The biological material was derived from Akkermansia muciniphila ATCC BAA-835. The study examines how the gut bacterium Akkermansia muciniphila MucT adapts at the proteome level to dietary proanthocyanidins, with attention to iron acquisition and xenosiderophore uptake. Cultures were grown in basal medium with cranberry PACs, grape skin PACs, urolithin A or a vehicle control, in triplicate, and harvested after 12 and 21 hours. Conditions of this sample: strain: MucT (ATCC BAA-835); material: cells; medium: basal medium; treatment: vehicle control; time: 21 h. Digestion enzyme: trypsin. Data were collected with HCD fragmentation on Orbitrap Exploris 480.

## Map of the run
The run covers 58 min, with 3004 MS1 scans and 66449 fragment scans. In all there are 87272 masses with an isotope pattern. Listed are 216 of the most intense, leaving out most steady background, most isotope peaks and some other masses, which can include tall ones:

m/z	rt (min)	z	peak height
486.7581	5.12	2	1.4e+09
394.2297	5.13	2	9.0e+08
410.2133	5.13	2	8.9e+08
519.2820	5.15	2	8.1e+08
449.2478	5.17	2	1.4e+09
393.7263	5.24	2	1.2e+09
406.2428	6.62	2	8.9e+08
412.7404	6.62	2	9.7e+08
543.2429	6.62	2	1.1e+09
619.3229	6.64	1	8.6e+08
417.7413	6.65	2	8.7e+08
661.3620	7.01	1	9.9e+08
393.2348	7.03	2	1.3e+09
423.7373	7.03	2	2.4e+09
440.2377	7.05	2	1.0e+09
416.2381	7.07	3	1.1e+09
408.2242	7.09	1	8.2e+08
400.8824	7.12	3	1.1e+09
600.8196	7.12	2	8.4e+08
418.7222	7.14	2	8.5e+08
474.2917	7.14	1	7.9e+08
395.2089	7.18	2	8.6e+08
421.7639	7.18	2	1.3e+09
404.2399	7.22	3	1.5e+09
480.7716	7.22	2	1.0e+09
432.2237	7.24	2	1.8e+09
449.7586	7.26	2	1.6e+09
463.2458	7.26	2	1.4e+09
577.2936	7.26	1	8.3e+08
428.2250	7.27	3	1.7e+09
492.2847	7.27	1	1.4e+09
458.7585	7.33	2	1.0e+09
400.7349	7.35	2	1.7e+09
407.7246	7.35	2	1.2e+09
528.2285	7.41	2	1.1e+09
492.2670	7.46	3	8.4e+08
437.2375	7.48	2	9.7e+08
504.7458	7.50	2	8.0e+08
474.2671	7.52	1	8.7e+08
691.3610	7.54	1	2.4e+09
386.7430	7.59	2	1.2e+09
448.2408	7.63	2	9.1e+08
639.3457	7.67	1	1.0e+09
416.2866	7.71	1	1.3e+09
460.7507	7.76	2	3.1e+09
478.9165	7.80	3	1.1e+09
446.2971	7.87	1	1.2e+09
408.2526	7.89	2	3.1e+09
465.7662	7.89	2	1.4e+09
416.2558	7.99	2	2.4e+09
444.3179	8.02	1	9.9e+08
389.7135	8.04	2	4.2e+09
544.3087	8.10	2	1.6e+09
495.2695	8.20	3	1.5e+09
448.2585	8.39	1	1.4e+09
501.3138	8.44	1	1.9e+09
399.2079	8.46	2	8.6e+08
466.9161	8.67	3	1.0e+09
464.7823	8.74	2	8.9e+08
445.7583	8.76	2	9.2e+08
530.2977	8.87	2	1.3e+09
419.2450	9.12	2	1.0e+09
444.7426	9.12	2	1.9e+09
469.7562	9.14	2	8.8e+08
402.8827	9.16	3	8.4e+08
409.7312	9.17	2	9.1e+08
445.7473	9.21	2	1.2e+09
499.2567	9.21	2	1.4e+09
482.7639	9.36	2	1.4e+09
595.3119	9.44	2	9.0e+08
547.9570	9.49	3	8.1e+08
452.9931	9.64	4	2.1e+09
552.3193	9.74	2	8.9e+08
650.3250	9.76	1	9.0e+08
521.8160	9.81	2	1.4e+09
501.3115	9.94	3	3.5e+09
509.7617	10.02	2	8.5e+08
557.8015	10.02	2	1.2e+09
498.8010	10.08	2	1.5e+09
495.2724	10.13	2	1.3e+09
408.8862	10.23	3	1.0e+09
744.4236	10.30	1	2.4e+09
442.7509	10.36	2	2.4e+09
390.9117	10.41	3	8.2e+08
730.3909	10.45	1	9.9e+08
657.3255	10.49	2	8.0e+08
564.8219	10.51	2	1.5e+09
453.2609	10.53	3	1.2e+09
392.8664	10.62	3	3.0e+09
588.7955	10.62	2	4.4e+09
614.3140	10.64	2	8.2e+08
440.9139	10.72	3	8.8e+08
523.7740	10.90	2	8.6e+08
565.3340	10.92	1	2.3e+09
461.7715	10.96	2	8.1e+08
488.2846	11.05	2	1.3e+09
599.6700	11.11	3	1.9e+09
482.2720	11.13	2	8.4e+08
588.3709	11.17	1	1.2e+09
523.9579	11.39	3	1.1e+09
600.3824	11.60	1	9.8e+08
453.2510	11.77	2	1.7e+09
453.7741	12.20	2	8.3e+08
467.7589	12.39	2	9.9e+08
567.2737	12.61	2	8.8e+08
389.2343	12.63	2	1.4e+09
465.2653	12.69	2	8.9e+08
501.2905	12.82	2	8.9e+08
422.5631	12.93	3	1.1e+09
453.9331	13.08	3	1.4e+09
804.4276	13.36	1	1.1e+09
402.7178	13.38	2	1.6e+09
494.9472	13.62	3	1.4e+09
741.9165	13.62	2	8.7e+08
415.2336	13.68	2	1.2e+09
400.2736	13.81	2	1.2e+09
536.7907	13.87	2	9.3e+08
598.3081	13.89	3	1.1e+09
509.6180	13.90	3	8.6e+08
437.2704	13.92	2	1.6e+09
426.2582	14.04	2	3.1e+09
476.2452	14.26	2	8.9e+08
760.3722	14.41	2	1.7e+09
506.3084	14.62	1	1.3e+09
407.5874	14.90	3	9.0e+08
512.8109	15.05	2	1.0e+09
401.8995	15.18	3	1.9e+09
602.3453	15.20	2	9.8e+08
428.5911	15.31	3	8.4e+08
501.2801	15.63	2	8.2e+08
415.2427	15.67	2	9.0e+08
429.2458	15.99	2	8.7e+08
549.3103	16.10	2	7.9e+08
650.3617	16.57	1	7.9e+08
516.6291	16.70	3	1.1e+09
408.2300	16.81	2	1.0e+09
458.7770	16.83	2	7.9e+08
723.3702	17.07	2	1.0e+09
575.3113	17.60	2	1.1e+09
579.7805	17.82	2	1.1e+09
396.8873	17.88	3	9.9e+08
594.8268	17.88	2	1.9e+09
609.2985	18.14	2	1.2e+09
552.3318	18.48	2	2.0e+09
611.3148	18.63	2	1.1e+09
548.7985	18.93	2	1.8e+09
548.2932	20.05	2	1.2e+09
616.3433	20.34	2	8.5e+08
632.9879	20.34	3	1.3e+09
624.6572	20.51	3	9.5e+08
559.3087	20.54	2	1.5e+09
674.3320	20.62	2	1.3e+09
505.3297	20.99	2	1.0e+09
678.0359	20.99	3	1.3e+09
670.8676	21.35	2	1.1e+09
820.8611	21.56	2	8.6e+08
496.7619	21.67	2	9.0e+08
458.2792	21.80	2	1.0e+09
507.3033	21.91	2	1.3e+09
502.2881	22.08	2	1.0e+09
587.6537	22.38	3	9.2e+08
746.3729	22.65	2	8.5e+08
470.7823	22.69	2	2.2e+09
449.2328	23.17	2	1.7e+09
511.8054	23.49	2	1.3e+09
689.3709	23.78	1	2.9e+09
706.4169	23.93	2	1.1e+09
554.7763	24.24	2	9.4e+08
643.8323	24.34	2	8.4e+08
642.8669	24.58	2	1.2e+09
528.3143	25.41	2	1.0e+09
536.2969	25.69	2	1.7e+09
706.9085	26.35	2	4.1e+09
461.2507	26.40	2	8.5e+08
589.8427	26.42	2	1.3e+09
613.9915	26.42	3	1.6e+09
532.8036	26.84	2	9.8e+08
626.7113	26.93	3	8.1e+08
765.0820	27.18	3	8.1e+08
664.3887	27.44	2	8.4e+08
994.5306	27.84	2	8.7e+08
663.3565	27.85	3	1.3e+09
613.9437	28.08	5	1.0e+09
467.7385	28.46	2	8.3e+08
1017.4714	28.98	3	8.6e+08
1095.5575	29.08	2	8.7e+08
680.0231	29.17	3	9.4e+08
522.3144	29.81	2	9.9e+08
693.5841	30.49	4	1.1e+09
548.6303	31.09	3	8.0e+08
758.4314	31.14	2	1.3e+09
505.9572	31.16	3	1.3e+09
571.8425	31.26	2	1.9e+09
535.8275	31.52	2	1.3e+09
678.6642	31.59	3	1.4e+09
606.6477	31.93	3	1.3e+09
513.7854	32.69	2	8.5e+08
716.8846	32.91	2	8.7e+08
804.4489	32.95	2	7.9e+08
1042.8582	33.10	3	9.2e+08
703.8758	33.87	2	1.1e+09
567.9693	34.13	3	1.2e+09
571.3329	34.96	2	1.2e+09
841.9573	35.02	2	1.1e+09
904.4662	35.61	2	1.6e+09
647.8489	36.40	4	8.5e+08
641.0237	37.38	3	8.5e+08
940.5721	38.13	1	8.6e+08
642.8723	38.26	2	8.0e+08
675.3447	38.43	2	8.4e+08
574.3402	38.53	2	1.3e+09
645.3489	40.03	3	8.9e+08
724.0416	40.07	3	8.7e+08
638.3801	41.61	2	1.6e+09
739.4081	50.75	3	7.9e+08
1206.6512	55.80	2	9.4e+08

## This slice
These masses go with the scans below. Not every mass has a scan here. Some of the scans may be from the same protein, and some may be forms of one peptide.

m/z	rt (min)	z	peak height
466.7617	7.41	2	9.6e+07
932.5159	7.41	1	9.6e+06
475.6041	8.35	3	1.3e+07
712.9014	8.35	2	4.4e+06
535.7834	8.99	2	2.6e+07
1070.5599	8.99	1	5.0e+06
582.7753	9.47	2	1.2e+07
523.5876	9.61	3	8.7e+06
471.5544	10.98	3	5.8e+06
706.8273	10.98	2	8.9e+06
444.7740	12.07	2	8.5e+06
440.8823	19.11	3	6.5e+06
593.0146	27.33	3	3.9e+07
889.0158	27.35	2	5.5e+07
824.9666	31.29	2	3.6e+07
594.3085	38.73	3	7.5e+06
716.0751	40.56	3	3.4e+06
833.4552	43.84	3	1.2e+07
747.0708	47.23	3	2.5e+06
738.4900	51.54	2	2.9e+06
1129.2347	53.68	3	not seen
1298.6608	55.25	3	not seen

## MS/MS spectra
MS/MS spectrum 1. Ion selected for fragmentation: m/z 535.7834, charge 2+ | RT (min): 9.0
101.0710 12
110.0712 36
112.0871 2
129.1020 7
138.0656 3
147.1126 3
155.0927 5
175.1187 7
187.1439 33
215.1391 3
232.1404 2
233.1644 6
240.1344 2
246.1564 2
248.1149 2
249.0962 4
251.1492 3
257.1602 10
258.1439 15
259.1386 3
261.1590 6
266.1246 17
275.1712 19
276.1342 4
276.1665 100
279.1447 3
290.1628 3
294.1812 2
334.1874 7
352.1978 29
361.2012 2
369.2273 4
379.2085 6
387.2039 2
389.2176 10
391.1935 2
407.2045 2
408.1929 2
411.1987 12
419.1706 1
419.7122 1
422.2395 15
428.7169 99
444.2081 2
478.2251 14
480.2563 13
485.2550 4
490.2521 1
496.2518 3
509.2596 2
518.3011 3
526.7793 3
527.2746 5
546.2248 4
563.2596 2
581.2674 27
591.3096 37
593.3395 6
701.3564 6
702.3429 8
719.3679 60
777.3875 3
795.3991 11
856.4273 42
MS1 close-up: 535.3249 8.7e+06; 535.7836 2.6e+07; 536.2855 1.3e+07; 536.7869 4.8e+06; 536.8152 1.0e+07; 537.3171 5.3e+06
Ranking:
  TIHQISDTR, 0.99
Peak labels:
101.0710 12 immonium Q
110.0712 36 immonium H
112.0871 2 immonium R-17
129.1020 7 ?
138.0656 3 ?
147.1126 3 ?
155.0927 5 ?
175.1187 7 y1
187.1439 33 a2
215.1391 3 b2
232.1404 2 ?
233.1644 6 ?
240.1344 2 ?
246.1564 2 ?
248.1149 2 ?
249.0962 4 ?
251.1492 3 IH internal
257.1602 10 ?
258.1439 15 ?
259.1386 3 y2-17
261.1590 6 ?
266.1246 17 HQ internal
275.1712 19 ?
276.1342 4 ?
276.1665 100 y2
279.1447 3 ?
290.1628 3 ?
294.1812 2 ?
334.1874 7 b3-18
352.1978 29 b3
361.2012 2 ?
369.2273 4 ?
379.2085 6 IHQ internal
387.2039 2 ?
389.2176 10 ?
391.1935 2 y3
407.2045 2 ?
408.1929 2 ?
411.1987 12 ?
419.1706 1 ?
419.7122 1 y7-18^2
422.2395 15 ?
428.7169 99 y7^2
444.2081 2 QISD internal
478.2251 14 y4
480.2563 13 b4
485.2550 4 y8^2
490.2521 1 ?
496.2518 3 ?
509.2596 2 ?
518.3011 3 ?
526.7793 3 prec-18^2
527.2746 5 prec-17^2
546.2248 4 ?
563.2596 2 ?
581.2674 27 ?
591.3096 37 y5
593.3395 6 b5
701.3564 6 y6-18
702.3429 8 y6-17
719.3679 60 y6
777.3875 3 b7-18
795.3991 11 b7
856.4273 42 y7

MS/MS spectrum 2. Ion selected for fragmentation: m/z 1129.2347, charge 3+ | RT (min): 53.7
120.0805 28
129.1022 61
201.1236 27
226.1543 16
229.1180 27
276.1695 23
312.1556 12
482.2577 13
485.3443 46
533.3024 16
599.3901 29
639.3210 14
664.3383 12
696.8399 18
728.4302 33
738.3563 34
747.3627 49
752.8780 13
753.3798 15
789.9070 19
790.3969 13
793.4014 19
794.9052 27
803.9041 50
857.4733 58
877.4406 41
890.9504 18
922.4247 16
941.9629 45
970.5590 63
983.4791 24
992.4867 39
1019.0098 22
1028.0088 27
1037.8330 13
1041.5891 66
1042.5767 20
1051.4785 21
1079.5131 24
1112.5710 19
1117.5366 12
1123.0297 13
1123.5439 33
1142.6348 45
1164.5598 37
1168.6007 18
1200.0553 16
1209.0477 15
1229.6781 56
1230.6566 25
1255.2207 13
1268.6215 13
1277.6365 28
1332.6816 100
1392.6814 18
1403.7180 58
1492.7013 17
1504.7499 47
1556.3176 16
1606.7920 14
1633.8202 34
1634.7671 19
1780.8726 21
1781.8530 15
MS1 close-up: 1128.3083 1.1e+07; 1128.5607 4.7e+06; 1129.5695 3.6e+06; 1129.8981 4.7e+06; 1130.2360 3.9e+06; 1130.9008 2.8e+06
Ranking: unassigned
Seems to contain ions of: FKKEMEEELLDTLFETACSTALEENPKLK/3 at m/z 1129.57, with 276.1695 is b2, 485.3443 is y4, 599.3901 is y5, 728.4302 is y6, 857.4733 is y7, 970.5590 is y8, 1041.5891 is y9, 1051.4785 is b8, 1142.6348 is y10, 1164.5598 is b9, 1229.6781 is y11, 1277.6365 is b10, 1332.6816 is y12, 1403.7180 is y13, 1633.8202 is y15, 1780.8726 is y16

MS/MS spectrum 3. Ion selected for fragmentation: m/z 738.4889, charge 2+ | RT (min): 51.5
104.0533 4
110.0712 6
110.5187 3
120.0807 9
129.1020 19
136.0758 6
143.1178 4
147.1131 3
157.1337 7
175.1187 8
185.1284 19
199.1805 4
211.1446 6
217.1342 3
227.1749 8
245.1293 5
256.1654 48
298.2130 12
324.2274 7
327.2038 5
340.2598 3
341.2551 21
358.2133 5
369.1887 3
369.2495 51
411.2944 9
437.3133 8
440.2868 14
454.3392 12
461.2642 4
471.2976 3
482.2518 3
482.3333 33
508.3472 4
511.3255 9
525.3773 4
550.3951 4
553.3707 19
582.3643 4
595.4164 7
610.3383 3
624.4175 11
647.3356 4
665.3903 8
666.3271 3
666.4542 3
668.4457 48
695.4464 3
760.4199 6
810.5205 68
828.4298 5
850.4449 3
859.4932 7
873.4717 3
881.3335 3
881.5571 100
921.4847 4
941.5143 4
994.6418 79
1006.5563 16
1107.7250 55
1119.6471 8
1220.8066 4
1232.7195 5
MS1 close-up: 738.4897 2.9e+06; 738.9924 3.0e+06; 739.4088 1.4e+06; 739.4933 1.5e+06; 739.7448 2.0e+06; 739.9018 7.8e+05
Ranking:
  LAAILLAAAPLGLIR, 0.99
Peak labels:
104.0533 4 ?
110.0712 6 ?
110.5187 3 ?
120.0807 9 ?
129.1020 19 ?
136.0758 6 ?
143.1178 4 ?
147.1131 3 ?
157.1337 7 a2
175.1187 8 y1
185.1284 19 b2
199.1805 4 IL-28 internal
211.1446 6 PL internal
217.1342 3 ?
227.1749 8 IL internal
245.1293 5 ?
256.1654 48 b3
298.2130 12 AIL internal
324.2274 7 ?
327.2038 5 LAAA internal
340.2598 3 ILL internal
341.2551 21 a4
358.2133 5 ?
369.1887 3 ?
369.2495 51 b4
411.2944 9 AILL internal
437.3133 8 ?
440.2868 14 ?
454.3392 12 a5
461.2642 4 ?
471.2976 3 ?
482.2518 3 ?
482.3333 33 b5
508.3472 4 ?
511.3255 9 ?
525.3773 4 ?
550.3951 4 ?
553.3707 19 ?
582.3643 4 ?
595.4164 7 b6
610.3383 3 ?
624.4175 11 ?
647.3356 4 ?
665.3903 8 ?
666.3271 3 ?
666.4542 3 b7
668.4457 48 y6
695.4464 3 ?
760.4199 6 ?
810.5205 68 y8
828.4298 5 ?
850.4449 3 ?
859.4932 7 ?
873.4717 3 ?
881.3335 3 ?
881.5571 100 y9
921.4847 4 ?
941.5143 4 ?
994.6418 79 y10
1006.5563 16 ?
1107.7250 55 y11
1119.6471 8 ?
1220.8066 4 y12
1232.7195 5 ?

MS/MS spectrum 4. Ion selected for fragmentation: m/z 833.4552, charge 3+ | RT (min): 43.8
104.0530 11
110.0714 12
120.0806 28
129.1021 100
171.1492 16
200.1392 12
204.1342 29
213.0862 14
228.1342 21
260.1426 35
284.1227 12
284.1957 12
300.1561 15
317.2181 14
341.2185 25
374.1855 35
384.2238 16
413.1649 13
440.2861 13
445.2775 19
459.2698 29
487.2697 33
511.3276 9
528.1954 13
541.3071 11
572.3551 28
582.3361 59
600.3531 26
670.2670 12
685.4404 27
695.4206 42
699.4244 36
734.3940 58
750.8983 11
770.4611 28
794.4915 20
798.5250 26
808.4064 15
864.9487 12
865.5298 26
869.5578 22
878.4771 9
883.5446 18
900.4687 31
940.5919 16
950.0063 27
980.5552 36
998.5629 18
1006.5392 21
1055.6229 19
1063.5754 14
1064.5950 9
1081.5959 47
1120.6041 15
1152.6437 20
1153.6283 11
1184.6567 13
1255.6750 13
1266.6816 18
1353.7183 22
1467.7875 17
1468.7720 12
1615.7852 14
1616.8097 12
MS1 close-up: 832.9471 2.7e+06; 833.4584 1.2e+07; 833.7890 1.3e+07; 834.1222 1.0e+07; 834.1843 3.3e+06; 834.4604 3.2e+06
Ranking:
  MKNILVAIDFSNATDAVIHQIGK, 0.99
Peak labels:
104.0530 11 immonium M
110.0714 12 immonium H
120.0806 28 immonium F
129.1021 100 y1-18
171.1492 16 ?
200.1392 12 NI-28 internal
204.1342 29 y2
213.0862 14 ?
228.1342 21 NI internal
260.1426 35 b2
284.1227 12 ?
284.1957 12 LVA internal
300.1561 15 AID internal
317.2181 14 y3
341.2185 25 NIL internal
374.1855 35 b3
384.2238 16 ?
413.1649 13 ?
440.2861 13 NILV internal
445.2775 19 y4
459.2698 29 ?
487.2697 33 b4
511.3276 9 ?
528.1954 13 ?
541.3071 11 y10^2
572.3551 28 ?
582.3361 59 y5
600.3531 26 b5
670.2670 12 ?
685.4404 27 ?
695.4206 42 y6
699.4244 36 b6
734.3940 58 ?
750.8983 11 y14^2
770.4611 28 b7
794.4915 20 y7
798.5250 26 ?
808.4064 15 y15^2
864.9487 12 y16^2
865.5298 26 y8
869.5578 22 ?
878.4771 9 ?
883.5446 18 b8
900.4687 31 y17^2
940.5919 16 ?
950.0063 27 y18^2
980.5552 36 y9
998.5629 18 b9
1006.5392 21 y19^2
1055.6229 19 ?
1063.5754 14 ?
1064.5950 9 ?
1081.5959 47 y10
1120.6041 15 ?
1152.6437 20 y11
1153.6283 11 ?
1184.6567 13 ?
1255.6750 13 ?
1266.6816 18 y12
1353.7183 22 y13
1467.7875 17 ?
1468.7720 12 ?
1615.7852 14 ?
1616.8097 12 b15-17
Looks chimeric with: VVPDAEDAALLLANVR/2 at m/z 833.46, with 459.2698 is y4, 572.3551 is y5, 685.4404 is y6, 798.5250 is y7, 869.5578 is y8, 940.5919 is y9, 1055.6229 is y10, 1184.6567 is y11, 1467.7875 is y14

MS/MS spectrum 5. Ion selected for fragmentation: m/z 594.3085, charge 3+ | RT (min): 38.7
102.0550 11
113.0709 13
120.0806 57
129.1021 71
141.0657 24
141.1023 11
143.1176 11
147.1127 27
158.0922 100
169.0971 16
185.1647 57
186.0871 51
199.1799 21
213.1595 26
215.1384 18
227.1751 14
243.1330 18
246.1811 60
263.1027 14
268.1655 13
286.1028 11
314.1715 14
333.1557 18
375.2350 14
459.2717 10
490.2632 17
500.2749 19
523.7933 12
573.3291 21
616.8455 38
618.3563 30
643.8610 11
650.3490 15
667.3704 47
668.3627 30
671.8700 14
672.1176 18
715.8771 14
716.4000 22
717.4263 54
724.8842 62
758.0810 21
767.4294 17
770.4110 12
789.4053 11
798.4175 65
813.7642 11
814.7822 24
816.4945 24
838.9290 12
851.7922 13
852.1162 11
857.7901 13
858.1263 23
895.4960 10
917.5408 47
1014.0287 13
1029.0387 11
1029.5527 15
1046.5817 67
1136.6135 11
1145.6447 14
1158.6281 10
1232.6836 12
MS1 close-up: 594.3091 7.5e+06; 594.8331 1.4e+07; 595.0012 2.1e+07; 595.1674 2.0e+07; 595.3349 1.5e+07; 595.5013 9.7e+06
Ranking:
  NAFDTSVETVVKDSLR, 0.99
Peak labels:
102.0550 11 immonium E
113.0709 13 ?
120.0806 57 immonium F
129.1021 71 ?
141.0657 24 ?
141.1023 11 ?
143.1176 11 ?
147.1127 27 ?
158.0922 100 a2
169.0971 16 ?
185.1647 57 ?
186.0871 51 b2
199.1799 21 ?
213.1595 26 ?
215.1384 18 ?
227.1751 14 ?
243.1330 18 ?
246.1811 60 ?
263.1027 14 FD internal
268.1655 13 ?
286.1028 11 ?
314.1715 14 ?
333.1557 18 b3
375.2350 14 y3
459.2717 10 y8^2
490.2632 17 y4
500.2749 19 ?
523.7933 12 y9^2
573.3291 21 y10^2
616.8455 38 y11^2
618.3563 30 y5
643.8610 11 ?
650.3490 15 ?
667.3704 47 y12^2
668.3627 30 ?
671.8700 14 ?
672.1176 18 ?
715.8771 14 y13-18^2
716.4000 22 ?
717.4263 54 y6
724.8842 62 y13^2
758.0810 21 ?
767.4294 17 ?
770.4110 12 ?
789.4053 11 y14-18^2
798.4175 65 y14^2
813.7642 11 ?
814.7822 24 ?
816.4945 24 y7
838.9290 12 ?
851.7922 13 ?
852.1162 11 ?
857.7901 13 ?
858.1263 23 ?
895.4960 10 ?
917.5408 47 y8
1014.0287 13 ?
1029.0387 11 ?
1029.5527 15 y9-17
1046.5817 67 y9
1136.6135 11 ?
1145.6447 14 y10
1158.6281 10 ?
1232.6836 12 y11

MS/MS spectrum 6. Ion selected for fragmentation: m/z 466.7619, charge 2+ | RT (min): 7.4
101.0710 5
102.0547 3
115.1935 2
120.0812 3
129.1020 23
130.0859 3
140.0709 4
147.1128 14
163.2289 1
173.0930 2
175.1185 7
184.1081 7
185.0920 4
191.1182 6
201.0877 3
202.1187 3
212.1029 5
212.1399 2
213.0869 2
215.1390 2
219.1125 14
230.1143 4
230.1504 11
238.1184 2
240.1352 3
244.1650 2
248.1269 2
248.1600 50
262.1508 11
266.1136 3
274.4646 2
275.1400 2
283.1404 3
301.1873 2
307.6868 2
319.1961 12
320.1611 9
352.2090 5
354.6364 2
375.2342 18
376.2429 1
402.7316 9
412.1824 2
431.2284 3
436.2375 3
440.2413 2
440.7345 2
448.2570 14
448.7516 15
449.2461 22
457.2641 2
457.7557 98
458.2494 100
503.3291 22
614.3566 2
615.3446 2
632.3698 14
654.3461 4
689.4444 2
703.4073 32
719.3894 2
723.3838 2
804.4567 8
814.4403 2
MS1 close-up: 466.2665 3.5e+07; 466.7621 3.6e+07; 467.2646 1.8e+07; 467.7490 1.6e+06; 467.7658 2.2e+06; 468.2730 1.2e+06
Ranking:
  QTAEKLSR, 0.99
Peak labels:
101.0710 5 a1
102.0547 3 immonium E
115.1935 2 ?
120.0812 3 ?
129.1020 23 ?
130.0859 3 ?
140.0709 4 ?
147.1128 14 ?
163.2289 1 ?
173.0930 2 TA internal
175.1185 7 y1
184.1081 7 ?
185.0920 4 ?
191.1182 6 ?
201.0877 3 AE internal
202.1187 3 a2
212.1029 5 b2-18
212.1399 2 ?
213.0869 2 b2-17
215.1390 2 ?
219.1125 14 ?
230.1143 4 b2
230.1504 11 ?
238.1184 2 ?
240.1352 3 ?
244.1650 2 ?
248.1269 2 ?
248.1600 50 ?
262.1508 11 y2
266.1136 3 ?
274.4646 2 ?
275.1400 2 ?
283.1404 3 b3-18
301.1873 2 ?
307.6868 2 y5-18^2
319.1961 12 ?
320.1611 9 ?
352.2090 5 y6^2
354.6364 2 ?
375.2342 18 y3
376.2429 1 ?
402.7316 9 y7^2
412.1824 2 b4-18
431.2284 3 ?
436.2375 3 ?
440.2413 2 ?
440.7345 2 ?
448.2570 14 ?
448.7516 15 ?
449.2461 22 ?
457.2641 2 ?
457.7557 98 prec-18^2
458.2494 100 prec-17^2
503.3291 22 y4
614.3566 2 y5-18
615.3446 2 y5-17
632.3698 14 y5
654.3461 4 b6-17
689.4444 2 ?
703.4073 32 y6
719.3894 2 ?
723.3838 2 ?
804.4567 8 y7
814.4403 2 ?

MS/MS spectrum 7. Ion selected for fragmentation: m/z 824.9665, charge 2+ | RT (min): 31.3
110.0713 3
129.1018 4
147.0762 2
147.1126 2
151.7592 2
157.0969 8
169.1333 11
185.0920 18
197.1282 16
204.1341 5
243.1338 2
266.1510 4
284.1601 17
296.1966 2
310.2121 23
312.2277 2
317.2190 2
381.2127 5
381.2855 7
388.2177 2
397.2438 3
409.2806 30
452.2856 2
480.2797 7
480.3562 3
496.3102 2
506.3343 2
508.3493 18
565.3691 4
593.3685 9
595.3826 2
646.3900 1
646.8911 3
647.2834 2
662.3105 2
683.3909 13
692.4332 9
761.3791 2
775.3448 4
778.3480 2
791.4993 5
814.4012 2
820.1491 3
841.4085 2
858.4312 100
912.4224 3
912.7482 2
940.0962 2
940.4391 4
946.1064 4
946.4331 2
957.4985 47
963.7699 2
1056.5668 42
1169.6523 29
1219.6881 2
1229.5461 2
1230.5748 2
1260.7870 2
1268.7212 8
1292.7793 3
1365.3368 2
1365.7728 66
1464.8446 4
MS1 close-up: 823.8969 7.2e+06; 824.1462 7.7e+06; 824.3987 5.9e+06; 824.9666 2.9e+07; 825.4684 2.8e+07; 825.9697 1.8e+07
Ranking:
  SPVPVLVVPVTREEQ, 0.99
Peak labels:
110.0713 3 ?
129.1018 4 ?
147.0762 2 y1
147.1126 2 ?
151.7592 2 ?
157.0969 8 a2
169.1333 11 PV-28 internal
185.0920 18 b2
197.1282 16 PV internal
204.1341 5 ?
243.1338 2 ?
266.1510 4 b3-18
284.1601 17 b3
296.1966 2 VPV internal
310.2121 23 PVL internal
312.2277 2 VLV internal
317.2190 2 ?
381.2127 5 b4
381.2855 7 ?
388.2177 2 ?
397.2438 3 VPVT internal
409.2806 30 VPVL internal
452.2856 2 a5
480.2797 7 b5
480.3562 3 ?
496.3102 2 ?
506.3343 2 PVPVL internal
508.3493 18 PVLVV internal
565.3691 4 a6
593.3685 9 b6
595.3826 2 ?
646.3900 1 ?
646.8911 3 ?
647.2834 2 ?
662.3105 2 y5
683.3909 13 y12^2
692.4332 9 b7
761.3791 2 y6
775.3448 4 ?
778.3480 2 ?
791.4993 5 b8
814.4012 2 ?
820.1491 3 ?
841.4085 2 y7-17
858.4312 100 y7
912.4224 3 ?
912.7482 2 ?
940.0962 2 ?
940.4391 4 ?
946.1064 4 ?
946.4331 2 ?
957.4985 47 y8
963.7699 2 ?
1056.5668 42 y9
1169.6523 29 y10
1219.6881 2 ?
1229.5461 2 ?
1230.5748 2 ?
1260.7870 2 ?
1268.7212 8 y11
1292.7793 3 ?
1365.3368 2 ?
1365.7728 66 y12
1464.8446 4 y13

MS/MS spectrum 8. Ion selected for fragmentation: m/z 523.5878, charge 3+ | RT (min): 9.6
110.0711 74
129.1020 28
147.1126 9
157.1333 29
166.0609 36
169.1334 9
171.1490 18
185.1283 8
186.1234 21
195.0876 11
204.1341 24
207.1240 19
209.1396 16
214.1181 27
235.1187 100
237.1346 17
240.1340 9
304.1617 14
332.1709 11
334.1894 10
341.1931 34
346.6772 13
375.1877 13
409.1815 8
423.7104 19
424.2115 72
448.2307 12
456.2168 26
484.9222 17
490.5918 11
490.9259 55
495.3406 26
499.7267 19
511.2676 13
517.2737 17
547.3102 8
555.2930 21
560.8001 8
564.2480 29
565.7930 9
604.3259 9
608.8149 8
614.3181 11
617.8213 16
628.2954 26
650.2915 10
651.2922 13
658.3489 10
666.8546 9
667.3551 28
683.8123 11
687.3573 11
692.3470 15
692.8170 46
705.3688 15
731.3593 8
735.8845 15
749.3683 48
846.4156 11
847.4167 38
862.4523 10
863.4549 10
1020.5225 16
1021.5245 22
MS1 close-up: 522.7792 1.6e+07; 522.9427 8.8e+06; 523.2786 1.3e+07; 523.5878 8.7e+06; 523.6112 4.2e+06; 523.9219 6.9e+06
Ranking:
  AIEKEGYDCAGTRR, 0.90
Peak labels:
110.0711 74 ?
129.1020 28 ?
147.1126 9 ?
157.1333 29 a2
166.0609 36 ?
169.1334 9 ?
171.1490 18 ?
185.1283 8 b2
186.1234 21 ?
195.0876 11 ?
204.1341 24 ?
207.1240 19 ?
209.1396 16 ?
214.1181 27 ?
235.1187 100 ?
237.1346 17 ?
240.1340 9 ?
304.1617 14 ?
332.1709 11 y6^2
334.1894 10 ?
341.1931 34 ?
346.6772 13 ?
375.1877 13 ?
409.1815 8 ?
423.7104 19 ?
424.2115 72 ?
448.2307 12 ?
456.2168 26 ?
484.9222 17 ?
490.5918 11 ?
490.9259 55 ?
495.3406 26 ?
499.7267 19 y9^2
511.2676 13 ?
517.2737 17 ?
547.3102 8 ?
555.2930 21 ?
560.8001 8 ?
564.2480 29 y10^2
565.7930 9 ?
604.3259 9 ?
608.8149 8 ?
614.3181 11 ?
617.8213 16 ?
628.2954 26 y11^2
650.2915 10 ?
651.2922 13 ?
658.3489 10 ?
666.8546 9 ?
667.3551 28 ?
683.8123 11 y12-18^2
687.3573 11 ?
692.3470 15 ?
692.8170 46 y12^2
705.3688 15 ?
731.3593 8 ?
735.8845 15 ?
749.3683 48 ?
846.4156 11 ?
847.4167 38 ?
862.4523 10 ?
863.4549 10 ?
1020.5225 16 ?
1021.5245 22 ?

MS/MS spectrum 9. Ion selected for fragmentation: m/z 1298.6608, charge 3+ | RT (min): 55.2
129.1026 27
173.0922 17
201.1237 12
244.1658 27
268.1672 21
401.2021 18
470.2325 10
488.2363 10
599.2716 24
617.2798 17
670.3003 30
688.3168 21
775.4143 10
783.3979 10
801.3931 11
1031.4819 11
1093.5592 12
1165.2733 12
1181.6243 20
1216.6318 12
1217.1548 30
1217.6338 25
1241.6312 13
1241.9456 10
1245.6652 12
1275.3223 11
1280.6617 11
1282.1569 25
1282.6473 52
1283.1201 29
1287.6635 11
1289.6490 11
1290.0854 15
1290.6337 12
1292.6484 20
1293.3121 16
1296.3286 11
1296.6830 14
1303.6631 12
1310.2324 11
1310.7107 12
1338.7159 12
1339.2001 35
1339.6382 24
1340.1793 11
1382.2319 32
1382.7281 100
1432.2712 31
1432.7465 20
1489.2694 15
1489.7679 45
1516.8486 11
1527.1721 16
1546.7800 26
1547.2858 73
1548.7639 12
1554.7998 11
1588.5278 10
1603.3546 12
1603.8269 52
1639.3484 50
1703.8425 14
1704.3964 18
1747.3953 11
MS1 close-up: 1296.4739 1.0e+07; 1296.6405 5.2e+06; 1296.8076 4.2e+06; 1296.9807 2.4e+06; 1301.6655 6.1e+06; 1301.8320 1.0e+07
Ranking: not identified

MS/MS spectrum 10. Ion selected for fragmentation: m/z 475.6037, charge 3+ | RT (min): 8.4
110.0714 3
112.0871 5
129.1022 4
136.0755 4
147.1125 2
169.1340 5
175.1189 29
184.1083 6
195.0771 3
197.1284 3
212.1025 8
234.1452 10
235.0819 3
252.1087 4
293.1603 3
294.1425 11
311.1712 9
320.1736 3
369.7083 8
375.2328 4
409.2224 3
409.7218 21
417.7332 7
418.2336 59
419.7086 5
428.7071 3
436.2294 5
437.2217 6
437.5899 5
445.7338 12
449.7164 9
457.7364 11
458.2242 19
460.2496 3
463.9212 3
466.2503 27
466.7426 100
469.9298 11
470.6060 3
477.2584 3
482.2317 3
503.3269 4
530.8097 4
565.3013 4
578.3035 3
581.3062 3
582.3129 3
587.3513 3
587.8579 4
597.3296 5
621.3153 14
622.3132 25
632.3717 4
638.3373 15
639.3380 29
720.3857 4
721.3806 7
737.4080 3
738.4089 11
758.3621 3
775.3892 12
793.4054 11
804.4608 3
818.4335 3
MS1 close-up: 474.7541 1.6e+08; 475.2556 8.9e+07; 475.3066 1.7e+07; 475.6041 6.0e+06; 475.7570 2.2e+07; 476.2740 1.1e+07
Against scan 6, this peptide measures about 492.28 Da heavier. Shared peaks include scan 6's y1, y3, y4, y5 and y7.
Ranking:
  NHLKQTAEKLSR, 0.90
Peak labels:
110.0714 3 immonium H
112.0871 5 immonium R-17
129.1022 4 ?
136.0755 4 ?
147.1125 2 ?
169.1340 5 ?
175.1189 29 y1
184.1083 6 ?
195.0771 3 ?
197.1284 3 ?
212.1025 8 ?
234.1452 10 ?
235.0819 3 b2-17
252.1087 4 b2
293.1603 3 ?
294.1425 11 ?
311.1712 9 b5^2
320.1736 3 ?
369.7083 8 ?
375.2328 4 y3
409.2224 3 ?
409.7218 21 ?
417.7332 7 ?
418.2336 59 ?
419.7086 5 ?
428.7071 3 ?
436.2294 5 ?
437.2217 6 ?
437.5899 5 y11^3
445.7338 12 ?
449.7164 9 ?
457.7364 11 ?
458.2242 19 ?
460.2496 3 ?
463.9212 3 ?
466.2503 27 ?
466.7426 100 ?
469.9298 11 prec-17^3
470.6060 3 ?
477.2584 3 ?
482.2317 3 ?
503.3269 4 y4
530.8097 4 y9^2
565.3013 4 ?
578.3035 3 ?
581.3062 3 ?
582.3129 3 ?
587.3513 3 y10^2
587.8579 4 y10^2+i
597.3296 5 ?
621.3153 14 ?
622.3132 25 ?
632.3717 4 y5
638.3373 15 ?
639.3380 29 ?
720.3857 4 ?
721.3806 7 ?
737.4080 3 ?
738.4089 11 ?
758.3621 3 ?
775.3892 12 ?
793.4054 11 ?
804.4608 3 y7
818.4335 3 ?

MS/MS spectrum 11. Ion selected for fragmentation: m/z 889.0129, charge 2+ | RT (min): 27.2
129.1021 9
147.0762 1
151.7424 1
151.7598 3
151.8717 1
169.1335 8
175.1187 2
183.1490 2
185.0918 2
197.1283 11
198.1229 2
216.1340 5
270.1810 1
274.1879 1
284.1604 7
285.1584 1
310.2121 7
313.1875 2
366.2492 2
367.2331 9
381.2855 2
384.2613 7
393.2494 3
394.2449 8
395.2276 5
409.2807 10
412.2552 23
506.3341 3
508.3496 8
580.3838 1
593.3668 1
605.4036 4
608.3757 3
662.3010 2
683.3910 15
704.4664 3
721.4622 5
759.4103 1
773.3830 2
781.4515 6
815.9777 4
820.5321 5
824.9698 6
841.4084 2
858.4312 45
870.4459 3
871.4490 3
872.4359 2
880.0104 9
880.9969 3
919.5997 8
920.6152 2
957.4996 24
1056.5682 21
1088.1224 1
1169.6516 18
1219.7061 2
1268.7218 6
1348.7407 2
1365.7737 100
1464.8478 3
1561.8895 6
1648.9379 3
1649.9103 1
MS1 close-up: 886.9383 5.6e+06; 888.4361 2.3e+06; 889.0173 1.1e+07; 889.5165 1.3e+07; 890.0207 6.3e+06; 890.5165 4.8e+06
Relative to scan 7, this peptide measures about 128.09 Da heavier. The peaks in common include that scan's y7, y8, y9, y10, y11, y12, y12^2 and y13. Moved by the same mass: scan 7's b2 to 313.1875 (b3 here), b3 to 412.2552 (b4 here), b5 to 608.3757 (b6 here), b6 to 721.4622 (b7 here), b7 to 820.5321 (b8 here).
Ranking:
  KSPVPVLVVPVTREEQ, 0.99
Peak labels:
129.1021 9 ?
147.0762 1 y1
151.7424 1 ?
151.7598 3 ?
151.8717 1 ?
169.1335 8 PV-28 internal
175.1187 2 ?
183.1490 2 ?
185.0918 2 SP internal
197.1283 11 PV internal
198.1229 2 b2-18
216.1340 5 b2
270.1810 1 ?
274.1879 1 ?
284.1604 7 SPV internal
285.1584 1 ?
310.2121 7 PVL internal
313.1875 2 b3
366.2492 2 ?
367.2331 9 ?
381.2855 2 ?
384.2613 7 a4
393.2494 3 PVPV internal
394.2449 8 b4-18
395.2276 5 b4-17
409.2807 10 VPVL internal
412.2552 23 b4
506.3341 3 PVPVL internal
508.3496 8 PVLVV internal
580.3838 1 a6
593.3668 1 ?
605.4036 4 PVPVLV internal
608.3757 3 b6
662.3010 2 ?
683.3910 15 y12^2
704.4664 3 ?
721.4622 5 b7
759.4103 1 ?
773.3830 2 ?
781.4515 6 y14^2
815.9777 4 b15^2
820.5321 5 b8
824.9698 6 y15^2
841.4084 2 y7-17
858.4312 45 y7
870.4459 3 ?
871.4490 3 ?
872.4359 2 ?
880.0104 9 prec-18^2
880.9969 3 ?
919.5997 8 b9
920.6152 2 ?
957.4996 24 y8
1056.5682 21 y9
1088.1224 1 ?
1169.6516 18 y10
1219.7061 2 ?
1268.7218 6 y11
1348.7407 2 y12-17
1365.7737 100 y12
1464.8478 3 y13
1561.8895 6 y14
1648.9379 3 y15
1649.9103 1 ?

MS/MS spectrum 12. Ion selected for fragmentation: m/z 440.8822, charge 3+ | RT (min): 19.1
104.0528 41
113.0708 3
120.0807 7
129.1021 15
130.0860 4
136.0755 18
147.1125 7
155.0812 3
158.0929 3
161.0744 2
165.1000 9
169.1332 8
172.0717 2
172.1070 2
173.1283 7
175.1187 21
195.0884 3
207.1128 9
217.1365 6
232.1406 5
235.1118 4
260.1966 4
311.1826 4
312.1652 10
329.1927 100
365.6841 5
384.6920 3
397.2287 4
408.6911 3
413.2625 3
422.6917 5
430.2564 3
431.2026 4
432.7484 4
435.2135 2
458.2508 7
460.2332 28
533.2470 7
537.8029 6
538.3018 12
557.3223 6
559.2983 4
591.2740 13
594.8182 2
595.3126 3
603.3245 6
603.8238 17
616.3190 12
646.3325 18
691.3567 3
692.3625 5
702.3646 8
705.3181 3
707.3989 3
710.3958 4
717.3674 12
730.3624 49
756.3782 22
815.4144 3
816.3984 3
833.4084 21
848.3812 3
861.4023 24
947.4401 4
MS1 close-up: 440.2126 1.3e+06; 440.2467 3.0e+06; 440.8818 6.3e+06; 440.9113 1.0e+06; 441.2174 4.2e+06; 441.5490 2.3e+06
Ranking:
  RPGFTGNMMPGR, 0.99
Peak labels:
104.0528 41 immonium M
113.0708 3 ?
120.0807 7 immonium F
129.1021 15 ?
130.0860 4 ?
136.0755 18 ?
147.1125 7 ?
155.0812 3 PG internal
158.0929 3 y1-17
161.0744 2 ?
165.1000 9 y3^2
169.1332 8 ?
172.0717 2 GN internal
172.1070 2 ?
173.1283 7 ?
175.1187 21 y1
195.0884 3 ?
207.1128 9 ?
217.1365 6 ?
232.1406 5 y2
235.1118 4 ?
260.1966 4 ?
311.1826 4 b3
312.1652 10 y3-17
329.1927 100 y3
365.6841 5 b7^2
384.6920 3 ?
397.2287 4 ?
408.6911 3 ?
413.2625 3 ?
422.6917 5 b8-17^2
430.2564 3 a4
431.2026 4 b8^2
432.7484 4 ?
435.2135 2 ?
458.2508 7 b4
460.2332 28 y4
533.2470 7 ?
537.8029 6 ?
538.3018 12 ?
557.3223 6 ?
559.2983 4 b5
591.2740 13 y5
594.8182 2 ?
595.3126 3 ?
603.3245 6 ?
603.8238 17 ?
616.3190 12 b6
646.3325 18 ?
691.3567 3 ?
692.3625 5 ?
702.3646 8 a7
705.3181 3 y6
707.3989 3 ?
710.3958 4 ?
717.3674 12 ?
730.3624 49 b7
756.3782 22 ?
815.4144 3 ?
816.3984 3 ?
833.4084 21 a8
848.3812 3 ?
861.4023 24 b8
947.4401 4 ?

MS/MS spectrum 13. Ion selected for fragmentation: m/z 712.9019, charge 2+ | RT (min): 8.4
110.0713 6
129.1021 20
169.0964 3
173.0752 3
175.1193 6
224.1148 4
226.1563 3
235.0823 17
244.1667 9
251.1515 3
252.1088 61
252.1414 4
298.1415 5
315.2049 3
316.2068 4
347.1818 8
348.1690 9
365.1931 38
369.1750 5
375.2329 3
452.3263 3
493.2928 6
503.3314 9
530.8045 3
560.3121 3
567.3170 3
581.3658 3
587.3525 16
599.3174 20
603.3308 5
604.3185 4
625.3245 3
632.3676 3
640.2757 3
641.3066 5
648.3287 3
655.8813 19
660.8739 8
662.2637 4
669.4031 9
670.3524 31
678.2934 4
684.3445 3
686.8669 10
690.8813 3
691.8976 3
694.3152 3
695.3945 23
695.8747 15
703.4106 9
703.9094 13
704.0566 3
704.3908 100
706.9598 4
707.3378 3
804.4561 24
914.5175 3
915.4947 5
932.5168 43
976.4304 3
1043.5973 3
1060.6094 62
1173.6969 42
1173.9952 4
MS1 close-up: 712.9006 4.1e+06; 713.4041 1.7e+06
The same neutral mass as scan 10, at another charge and at about the same time. The peaks in common include that scan's b2, y1, y3, y4, y5, y7, y9^2 and y10^2.
Ranking:
  NHLKQTAEKLSR, 0.99
Peak labels:
110.0713 6 immonium H
129.1021 20 ?
169.0964 3 ?
173.0752 3 ?
175.1193 6 y1
224.1148 4 a2
226.1563 3 ?
235.0823 17 b2-17
244.1667 9 ?
251.1515 3 HL internal
252.1088 61 b2
252.1414 4 ?
298.1415 5 ?
315.2049 3 ?
316.2068 4 ?
347.1818 8 b3-18
348.1690 9 b3-17
365.1931 38 b3
369.1750 5 ?
375.2329 3 y3
452.3263 3 ?
493.2928 6 b4
503.3314 9 y4
530.8045 3 y9^2
560.3121 3 ?
567.3170 3 ?
581.3658 3 ?
587.3525 16 y10^2
599.3174 20 ?
603.3308 5 b5-18
604.3185 4 b5-17
625.3245 3 ?
632.3676 3 y5
640.2757 3 ?
641.3066 5 ?
648.3287 3 ?
655.8813 19 y11^2
660.8739 8 ?
662.2637 4 ?
669.4031 9 ?
670.3524 31 ?
678.2934 4 ?
684.3445 3 ?
686.8669 10 ?
690.8813 3 ?
691.8976 3 ?
694.3152 3 ?
695.3945 23 ?
695.8747 15 ?
703.4106 9 y6
703.9094 13 ?
704.0566 3 ?
704.3908 100 prec-17^2
706.9598 4 ?
707.3378 3 ?
804.4561 24 y7
914.5175 3 y8-18
915.4947 5 y8-17
932.5168 43 y8
976.4304 3 ?
1043.5973 3 y9-17
1060.6094 62 y9
1173.6969 42 y10
1173.9952 4 ?

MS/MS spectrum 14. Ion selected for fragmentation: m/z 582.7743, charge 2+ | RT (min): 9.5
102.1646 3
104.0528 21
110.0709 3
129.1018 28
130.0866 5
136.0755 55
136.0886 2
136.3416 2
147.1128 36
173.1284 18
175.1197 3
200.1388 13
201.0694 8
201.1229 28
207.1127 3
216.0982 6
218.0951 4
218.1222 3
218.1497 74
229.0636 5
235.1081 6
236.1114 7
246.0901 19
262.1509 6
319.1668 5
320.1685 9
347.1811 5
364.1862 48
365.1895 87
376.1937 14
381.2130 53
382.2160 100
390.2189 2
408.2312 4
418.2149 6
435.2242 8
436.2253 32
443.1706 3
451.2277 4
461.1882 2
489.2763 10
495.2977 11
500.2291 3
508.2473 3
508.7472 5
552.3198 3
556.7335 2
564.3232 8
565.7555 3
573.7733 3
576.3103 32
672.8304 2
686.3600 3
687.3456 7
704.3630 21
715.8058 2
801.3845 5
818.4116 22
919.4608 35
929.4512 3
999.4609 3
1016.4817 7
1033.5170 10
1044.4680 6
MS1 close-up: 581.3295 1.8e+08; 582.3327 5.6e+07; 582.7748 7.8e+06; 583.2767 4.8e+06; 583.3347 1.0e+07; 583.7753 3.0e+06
Ranking:
  MNTNQSLNSR, 0.99
Peak labels:
102.1646 3 ?
104.0528 21 immonium M
110.0709 3 ?
129.1018 28 ?
130.0866 5 ?
136.0755 55 ?
136.0886 2 ?
136.3416 2 ?
147.1128 36 ?
173.1284 18 ?
175.1197 3 y1
200.1388 13 ?
201.0694 8 ?
201.1229 28 ?
207.1127 3 ?
216.0982 6 ?
218.0951 4 a2
218.1222 3 ?
218.1497 74 ?
229.0636 5 b2-17
235.1081 6 ?
236.1114 7 ?
246.0901 19 b2
262.1509 6 y2
319.1668 5 ?
320.1685 9 ?
347.1811 5 ?
364.1862 48 ?
365.1895 87 ?
376.1937 14 y3
381.2130 53 ?
382.2160 100 ?
390.2189 2 ?
408.2312 4 ?
418.2149 6 ?
435.2242 8 ?
436.2253 32 ?
443.1706 3 b4-18
451.2277 4 y8-18^2
461.1882 2 b4
489.2763 10 y4
495.2977 11 ?
500.2291 3 ?
508.2473 3 y9-18^2
508.7472 5 y9-17^2
552.3198 3 ?
556.7335 2 ?
564.3232 8 ?
565.7555 3 ?
573.7733 3 prec-18^2
576.3103 32 y5
672.8304 2 ?
686.3600 3 y6-18
687.3456 7 y6-17
704.3630 21 y6
715.8058 2 ?
801.3845 5 y7-17
818.4116 22 y7
919.4608 35 y8
929.4512 3 ?
999.4609 3 ?
1016.4817 7 y9-17
1033.5170 10 y9
1044.4680 6 ?

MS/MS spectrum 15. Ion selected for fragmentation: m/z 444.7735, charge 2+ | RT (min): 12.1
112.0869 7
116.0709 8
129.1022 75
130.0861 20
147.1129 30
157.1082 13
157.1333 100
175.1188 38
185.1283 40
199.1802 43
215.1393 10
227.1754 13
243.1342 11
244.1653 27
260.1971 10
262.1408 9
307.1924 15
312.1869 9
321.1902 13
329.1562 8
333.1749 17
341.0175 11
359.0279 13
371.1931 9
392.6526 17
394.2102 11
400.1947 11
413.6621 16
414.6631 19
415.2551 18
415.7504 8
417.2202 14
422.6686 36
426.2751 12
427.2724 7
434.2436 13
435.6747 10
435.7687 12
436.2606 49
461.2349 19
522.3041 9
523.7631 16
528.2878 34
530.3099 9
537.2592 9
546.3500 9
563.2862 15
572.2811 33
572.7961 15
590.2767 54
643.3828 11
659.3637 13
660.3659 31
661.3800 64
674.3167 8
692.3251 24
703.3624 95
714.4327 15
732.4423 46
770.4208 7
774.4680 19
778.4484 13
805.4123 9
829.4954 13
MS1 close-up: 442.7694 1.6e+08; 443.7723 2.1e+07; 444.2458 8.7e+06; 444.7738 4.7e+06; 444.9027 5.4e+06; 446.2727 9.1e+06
Ranking:
  RPIYIAR, 0.90
Peak labels:
112.0869 7 immonium R-17
116.0709 8 ?
129.1022 75 ?
130.0861 20 ?
147.1129 30 ?
157.1082 13 y1-18
157.1333 100 ?
175.1188 38 y1
185.1283 40 ?
199.1802 43 ?
215.1393 10 ?
227.1754 13 ?
243.1342 11 ?
244.1653 27 ?
260.1971 10 ?
262.1408 9 ?
307.1924 15 ?
312.1869 9 ?
321.1902 13 ?
329.1562 8 ?
333.1749 17 ?
341.0175 11 ?
359.0279 13 ?
371.1931 9 ?
392.6526 17 ?
394.2102 11 ?
400.1947 11 ?
413.6621 16 ?
414.6631 19 ?
415.2551 18 ?
415.7504 8 ?
417.2202 14 ?
422.6686 36 ?
426.2751 12 ?
427.2724 7 ?
434.2436 13 ?
435.6747 10 ?
435.7687 12 prec-18^2
436.2606 49 prec-17^2
461.2349 19 ?
522.3041 9 y4
523.7631 16 ?
528.2878 34 ?
530.3099 9 b4
537.2592 9 ?
546.3500 9 ?
563.2862 15 ?
572.2811 33 ?
572.7961 15 ?
590.2767 54 ?
643.3828 11 ?
659.3637 13 ?
660.3659 31 ?
661.3800 64 ?
674.3167 8 ?
692.3251 24 ?
703.3624 95 ?
714.4327 15 b6
732.4423 46 y6
770.4208 7 ?
774.4680 19 ?
778.4484 13 ?
805.4123 9 ?
829.4954 13 ?
Looks chimeric with: ALIEQADK/2 at m/z 444.25, with 147.1129 is y1, 185.1283 is b2, 262.1408 is y2, 333.1749 is y3, 461.2349 is y4, 590.2767 is y5, 703.3624 is y6

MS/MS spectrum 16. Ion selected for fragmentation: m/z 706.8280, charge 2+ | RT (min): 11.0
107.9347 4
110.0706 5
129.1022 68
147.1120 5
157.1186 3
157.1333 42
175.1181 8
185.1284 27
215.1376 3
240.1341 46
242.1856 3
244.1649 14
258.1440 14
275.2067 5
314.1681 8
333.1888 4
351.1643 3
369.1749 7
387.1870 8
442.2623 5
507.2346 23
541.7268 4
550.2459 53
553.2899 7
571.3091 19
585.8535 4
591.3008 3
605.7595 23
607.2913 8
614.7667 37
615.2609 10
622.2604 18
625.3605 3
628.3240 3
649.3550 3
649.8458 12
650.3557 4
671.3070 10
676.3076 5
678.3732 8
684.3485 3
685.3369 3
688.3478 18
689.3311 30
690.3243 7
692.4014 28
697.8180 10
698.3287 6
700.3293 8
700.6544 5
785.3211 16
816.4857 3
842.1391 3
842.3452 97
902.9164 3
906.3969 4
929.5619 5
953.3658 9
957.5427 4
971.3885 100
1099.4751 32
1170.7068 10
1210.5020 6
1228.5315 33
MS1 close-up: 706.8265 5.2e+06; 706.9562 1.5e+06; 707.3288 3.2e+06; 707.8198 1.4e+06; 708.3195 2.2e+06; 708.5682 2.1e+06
Relative to scan 8, this peptide measures about 156.10 Da lighter. The peaks in common include scan 8's b2. Shifted by that mass, divided by the ion's charge: that scan's y11^2 to 550.2459 (y10^2 here), y12^2 to 614.7667 (y11^2 here).
Ranking:
  AIEKEGYDCAGTR, 0.99
Peak labels:
107.9347 4 ?
110.0706 5 ?
129.1022 68 ?
147.1120 5 ?
157.1186 3 ?
157.1333 42 a2
175.1181 8 y1
185.1284 27 b2
215.1376 3 ?
240.1341 46 EK-18 internal
242.1856 3 ?
244.1649 14 ?
258.1440 14 EK internal
275.2067 5 ?
314.1681 8 b3
333.1888 4 y3
351.1643 3 ?
369.1749 7 EKE-18 internal
387.1870 8 EKE internal
442.2623 5 b4
507.2346 23 y5
541.7268 4 y10-17^2
550.2459 53 y10^2
553.2899 7 b5-18
571.3091 19 b5
585.8535 4 ?
591.3008 3 ?
605.7595 23 y11-18^2
607.2913 8 ?
614.7667 37 y11^2
615.2609 10 ?
622.2604 18 y6
625.3605 3 ?
628.3240 3 b6
649.3550 3 ?
649.8458 12 ?
650.3557 4 ?
671.3070 10 y12^2
676.3076 5 ?
678.3732 8 ?
684.3485 3 ?
685.3369 3 ?
688.3478 18 ?
689.3311 30 ?
690.3243 7 ?
692.4014 28 ?
697.8180 10 prec-18^2
698.3287 6 ?
700.3293 8 ?
700.6544 5 ?
785.3211 16 y7
816.4857 3 ?
842.1391 3 ?
842.3452 97 y8
902.9164 3 ?
906.3969 4 ?
929.5619 5 ?
953.3658 9 y9-18
957.5427 4 ?
971.3885 100 y9
1099.4751 32 y10
1170.7068 10 ?
1210.5020 6 y11-18
1228.5315 33 y11

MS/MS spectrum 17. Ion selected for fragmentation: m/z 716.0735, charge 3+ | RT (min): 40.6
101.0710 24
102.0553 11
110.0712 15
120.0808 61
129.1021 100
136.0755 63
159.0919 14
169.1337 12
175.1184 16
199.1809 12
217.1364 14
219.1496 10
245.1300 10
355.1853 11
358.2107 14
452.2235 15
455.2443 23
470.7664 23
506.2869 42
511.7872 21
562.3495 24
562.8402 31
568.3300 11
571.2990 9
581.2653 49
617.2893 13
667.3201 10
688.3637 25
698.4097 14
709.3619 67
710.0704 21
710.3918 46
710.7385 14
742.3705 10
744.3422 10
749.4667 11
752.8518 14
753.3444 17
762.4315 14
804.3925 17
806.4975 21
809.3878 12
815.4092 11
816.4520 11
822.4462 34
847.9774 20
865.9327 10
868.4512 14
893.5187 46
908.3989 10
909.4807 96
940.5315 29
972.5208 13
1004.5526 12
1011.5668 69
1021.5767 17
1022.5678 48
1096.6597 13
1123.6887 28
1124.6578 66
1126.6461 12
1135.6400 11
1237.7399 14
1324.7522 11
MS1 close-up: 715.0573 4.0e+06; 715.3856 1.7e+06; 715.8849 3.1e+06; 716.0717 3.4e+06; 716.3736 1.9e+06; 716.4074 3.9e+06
Ranking:
  LMTRPVLEALLSLKEYNR, 0.99
Peak labels:
101.0710 24 ?
102.0553 11 immonium E
110.0712 15 ?
120.0808 61 ?
129.1021 100 ?
136.0755 63 immonium Y
159.0919 14 ?
169.1337 12 ?
175.1184 16 y1
199.1809 12 ?
217.1364 14 a2
219.1496 10 ?
245.1300 10 b2
355.1853 11 y5^2
358.2107 14 ?
452.2235 15 y3
455.2443 23 y7^2
470.7664 23 b8^2
506.2869 42 b9^2
511.7872 21 y8^2
562.3495 24 ?
562.8402 31 ?
568.3300 11 y9^2
571.2990 9 ?
581.2653 49 y4
617.2893 13 ?
667.3201 10 ?
688.3637 25 ?
698.4097 14 b6
709.3619 67 y5
710.0704 21 prec-18^3
710.3918 46 prec-17^3
710.7385 14 ?
742.3705 10 ?
744.3422 10 ?
749.4667 11 ?
752.8518 14 ?
753.3444 17 ?
762.4315 14 ?
804.3925 17 ?
806.4975 21 ?
809.3878 12 ?
815.4092 11 ?
816.4520 11 ?
822.4462 34 y6
847.9774 20 ?
865.9327 10 ?
868.4512 14 ?
893.5187 46 ?
908.3989 10 ?
909.4807 96 y7
940.5315 29 b8
972.5208 13 ?
1004.5526 12 y8-18
1011.5668 69 b9
1021.5767 17 ?
1022.5678 48 y8
1096.6597 13 a10
1123.6887 28 ?
1124.6578 66 b10
1126.6461 12 ?
1135.6400 11 y9
1237.7399 14 b11
1324.7522 11 b12

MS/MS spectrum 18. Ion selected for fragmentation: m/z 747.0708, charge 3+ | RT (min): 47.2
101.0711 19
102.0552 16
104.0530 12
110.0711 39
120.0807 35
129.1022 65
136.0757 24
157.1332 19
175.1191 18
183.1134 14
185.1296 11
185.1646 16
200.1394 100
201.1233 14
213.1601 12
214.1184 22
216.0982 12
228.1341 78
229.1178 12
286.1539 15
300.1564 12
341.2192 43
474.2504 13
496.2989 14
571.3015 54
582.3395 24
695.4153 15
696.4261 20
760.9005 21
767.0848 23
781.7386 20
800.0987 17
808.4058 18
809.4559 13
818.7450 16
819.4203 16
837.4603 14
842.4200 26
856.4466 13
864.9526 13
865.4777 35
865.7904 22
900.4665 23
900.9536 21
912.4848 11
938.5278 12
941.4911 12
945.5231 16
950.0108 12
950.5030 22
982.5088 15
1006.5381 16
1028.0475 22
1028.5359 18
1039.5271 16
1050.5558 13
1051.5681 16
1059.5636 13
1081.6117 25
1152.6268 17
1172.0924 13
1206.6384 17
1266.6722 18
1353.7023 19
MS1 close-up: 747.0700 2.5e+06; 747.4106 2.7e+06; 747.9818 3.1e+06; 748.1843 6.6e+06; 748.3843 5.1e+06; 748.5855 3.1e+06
Against scan 4, the neutral mass is about 259.15 Da lighter. The peaks in common include scan 4's y11, y12, y13, y15^2, y16^2, y17^2, y18^2 and y19^2.
Ranking:
  NILVAIDFSNATDAVIHQIGK, 0.90
Peak labels:
101.0711 19 immonium Q
102.0552 16 ?
104.0530 12 ?
110.0711 39 immonium H
120.0807 35 immonium F
129.1022 65 y1-18
136.0757 24 ?
157.1332 19 ?
175.1191 18 ?
183.1134 14 ?
185.1296 11 ?
185.1646 16 ?
200.1394 100 a2
201.1233 14 ?
213.1601 12 ?
214.1184 22 ?
216.0982 12 ?
228.1341 78 b2
229.1178 12 ?
286.1539 15 ?
300.1564 12 AID internal
341.2192 43 b3
474.2504 13 ?
496.2989 14 ?
571.3015 54 ?
582.3395 24 y5
695.4153 15 y6
696.4261 20 ?
760.9005 21 ?
767.0848 23 ?
781.7386 20 ?
800.0987 17 ?
808.4058 18 y15^2
809.4559 13 ?
818.7450 16 ?
819.4203 16 ?
837.4603 14 ?
842.4200 26 ?
856.4466 13 y16-17^2
864.9526 13 y16^2
865.4777 35 ?
865.7904 22 ?
900.4665 23 y17^2
900.9536 21 ?
912.4848 11 ?
938.5278 12 ?
941.4911 12 y18-17^2
945.5231 16 ?
950.0108 12 y18^2
950.5030 22 ?
982.5088 15 ?
1006.5381 16 y19^2
1028.0475 22 ?
1028.5359 18 ?
1039.5271 16 ?
1050.5558 13 ?
1051.5681 16 ?
1059.5636 13 ?
1081.6117 25 y10
1152.6268 17 y11
1172.0924 13 ?
1206.6384 17 ?
1266.6722 18 y12
1353.7023 19 y13

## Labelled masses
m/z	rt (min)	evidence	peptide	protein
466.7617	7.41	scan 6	QTAEKLSR	Universal stress protein (B2ULC7)
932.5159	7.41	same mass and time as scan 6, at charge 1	QTAEKLSR	Universal stress protein (B2ULC7)
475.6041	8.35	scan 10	NHLKQTAEKLSR	Universal stress protein (B2ULC7)
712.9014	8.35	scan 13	NHLKQTAEKLSR	Universal stress protein (B2ULC7)
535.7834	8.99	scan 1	TIHQISDTR	Glycosyl transferase family 2 (B2ULL5)
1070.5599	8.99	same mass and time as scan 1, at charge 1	TIHQISDTR	Glycosyl transferase family 2 (B2ULL5)
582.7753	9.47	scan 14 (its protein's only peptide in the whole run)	MNTNQSLNSR	Acyltransferase 3 (B2UPA4) (rests on one peptide)
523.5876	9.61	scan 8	AIEKEGYDCAGTRR	Glycosyl transferase family 2 (B2ULL5)
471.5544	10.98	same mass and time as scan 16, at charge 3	AIEKEGYDCAGTR	Glycosyl transferase family 2 (B2ULL5)
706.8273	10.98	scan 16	AIEKEGYDCAGTR	Glycosyl transferase family 2 (B2ULL5)
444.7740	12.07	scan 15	RPIYIAR	Glycosyl transferase family 2 (B2ULL5)
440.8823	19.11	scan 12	RPGFTGNMMPGR	Short-chain dehydrogenase/reductase SDR (B2UMZ6)
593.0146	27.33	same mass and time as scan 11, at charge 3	KSPVPVLVVPVTREEQ	Universal stress protein (B2ULC7)
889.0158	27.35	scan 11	KSPVPVLVVPVTREEQ	Universal stress protein (B2ULC7)
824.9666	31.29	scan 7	SPVPVLVVPVTREEQ	Universal stress protein (B2ULC7)
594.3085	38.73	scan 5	NAFDTSVETVVKDSLR	Short-chain dehydrogenase/reductase SDR (B2UMZ6)
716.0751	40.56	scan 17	LMTRPVLEALLSLKEYNR	Glycosyl transferase family 2 (B2ULL5)
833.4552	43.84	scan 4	MKNILVAIDFSNATDAVIHQIGK	Universal stress protein (B2ULC7)
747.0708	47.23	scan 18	NILVAIDFSNATDAVIHQIGK	Universal stress protein (B2ULC7)
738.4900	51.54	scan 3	LAAILLAAAPLGLIR	Short-chain dehydrogenase/reductase SDR (B2UMZ6)
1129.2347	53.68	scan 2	unknown	-
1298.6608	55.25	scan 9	unknown	-

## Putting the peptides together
- Scans 1, 8, 15, 16 and 17: 5 peptides of Glycosyl transferase family 2 (Amuc_1582, B2ULL5). These scans cover residues 111-124, 144-152, 162-179 and 300-306 of its 314 residues.
- Scans 3, 5 and 12: 3 peptides of Short-chain dehydrogenase/reductase SDR (Amuc_0363, B2UMZ6). These scans cover residues 201-228 and 245-259 of its 281 residues.
- Scans 4, 6, 7, 10, 11, 13 and 18: 6 peptides of Universal stress protein (Amuc_0071, B2ULC7). These scans cover residues 1-23, 73-84 and 141-156 of its 156 residues.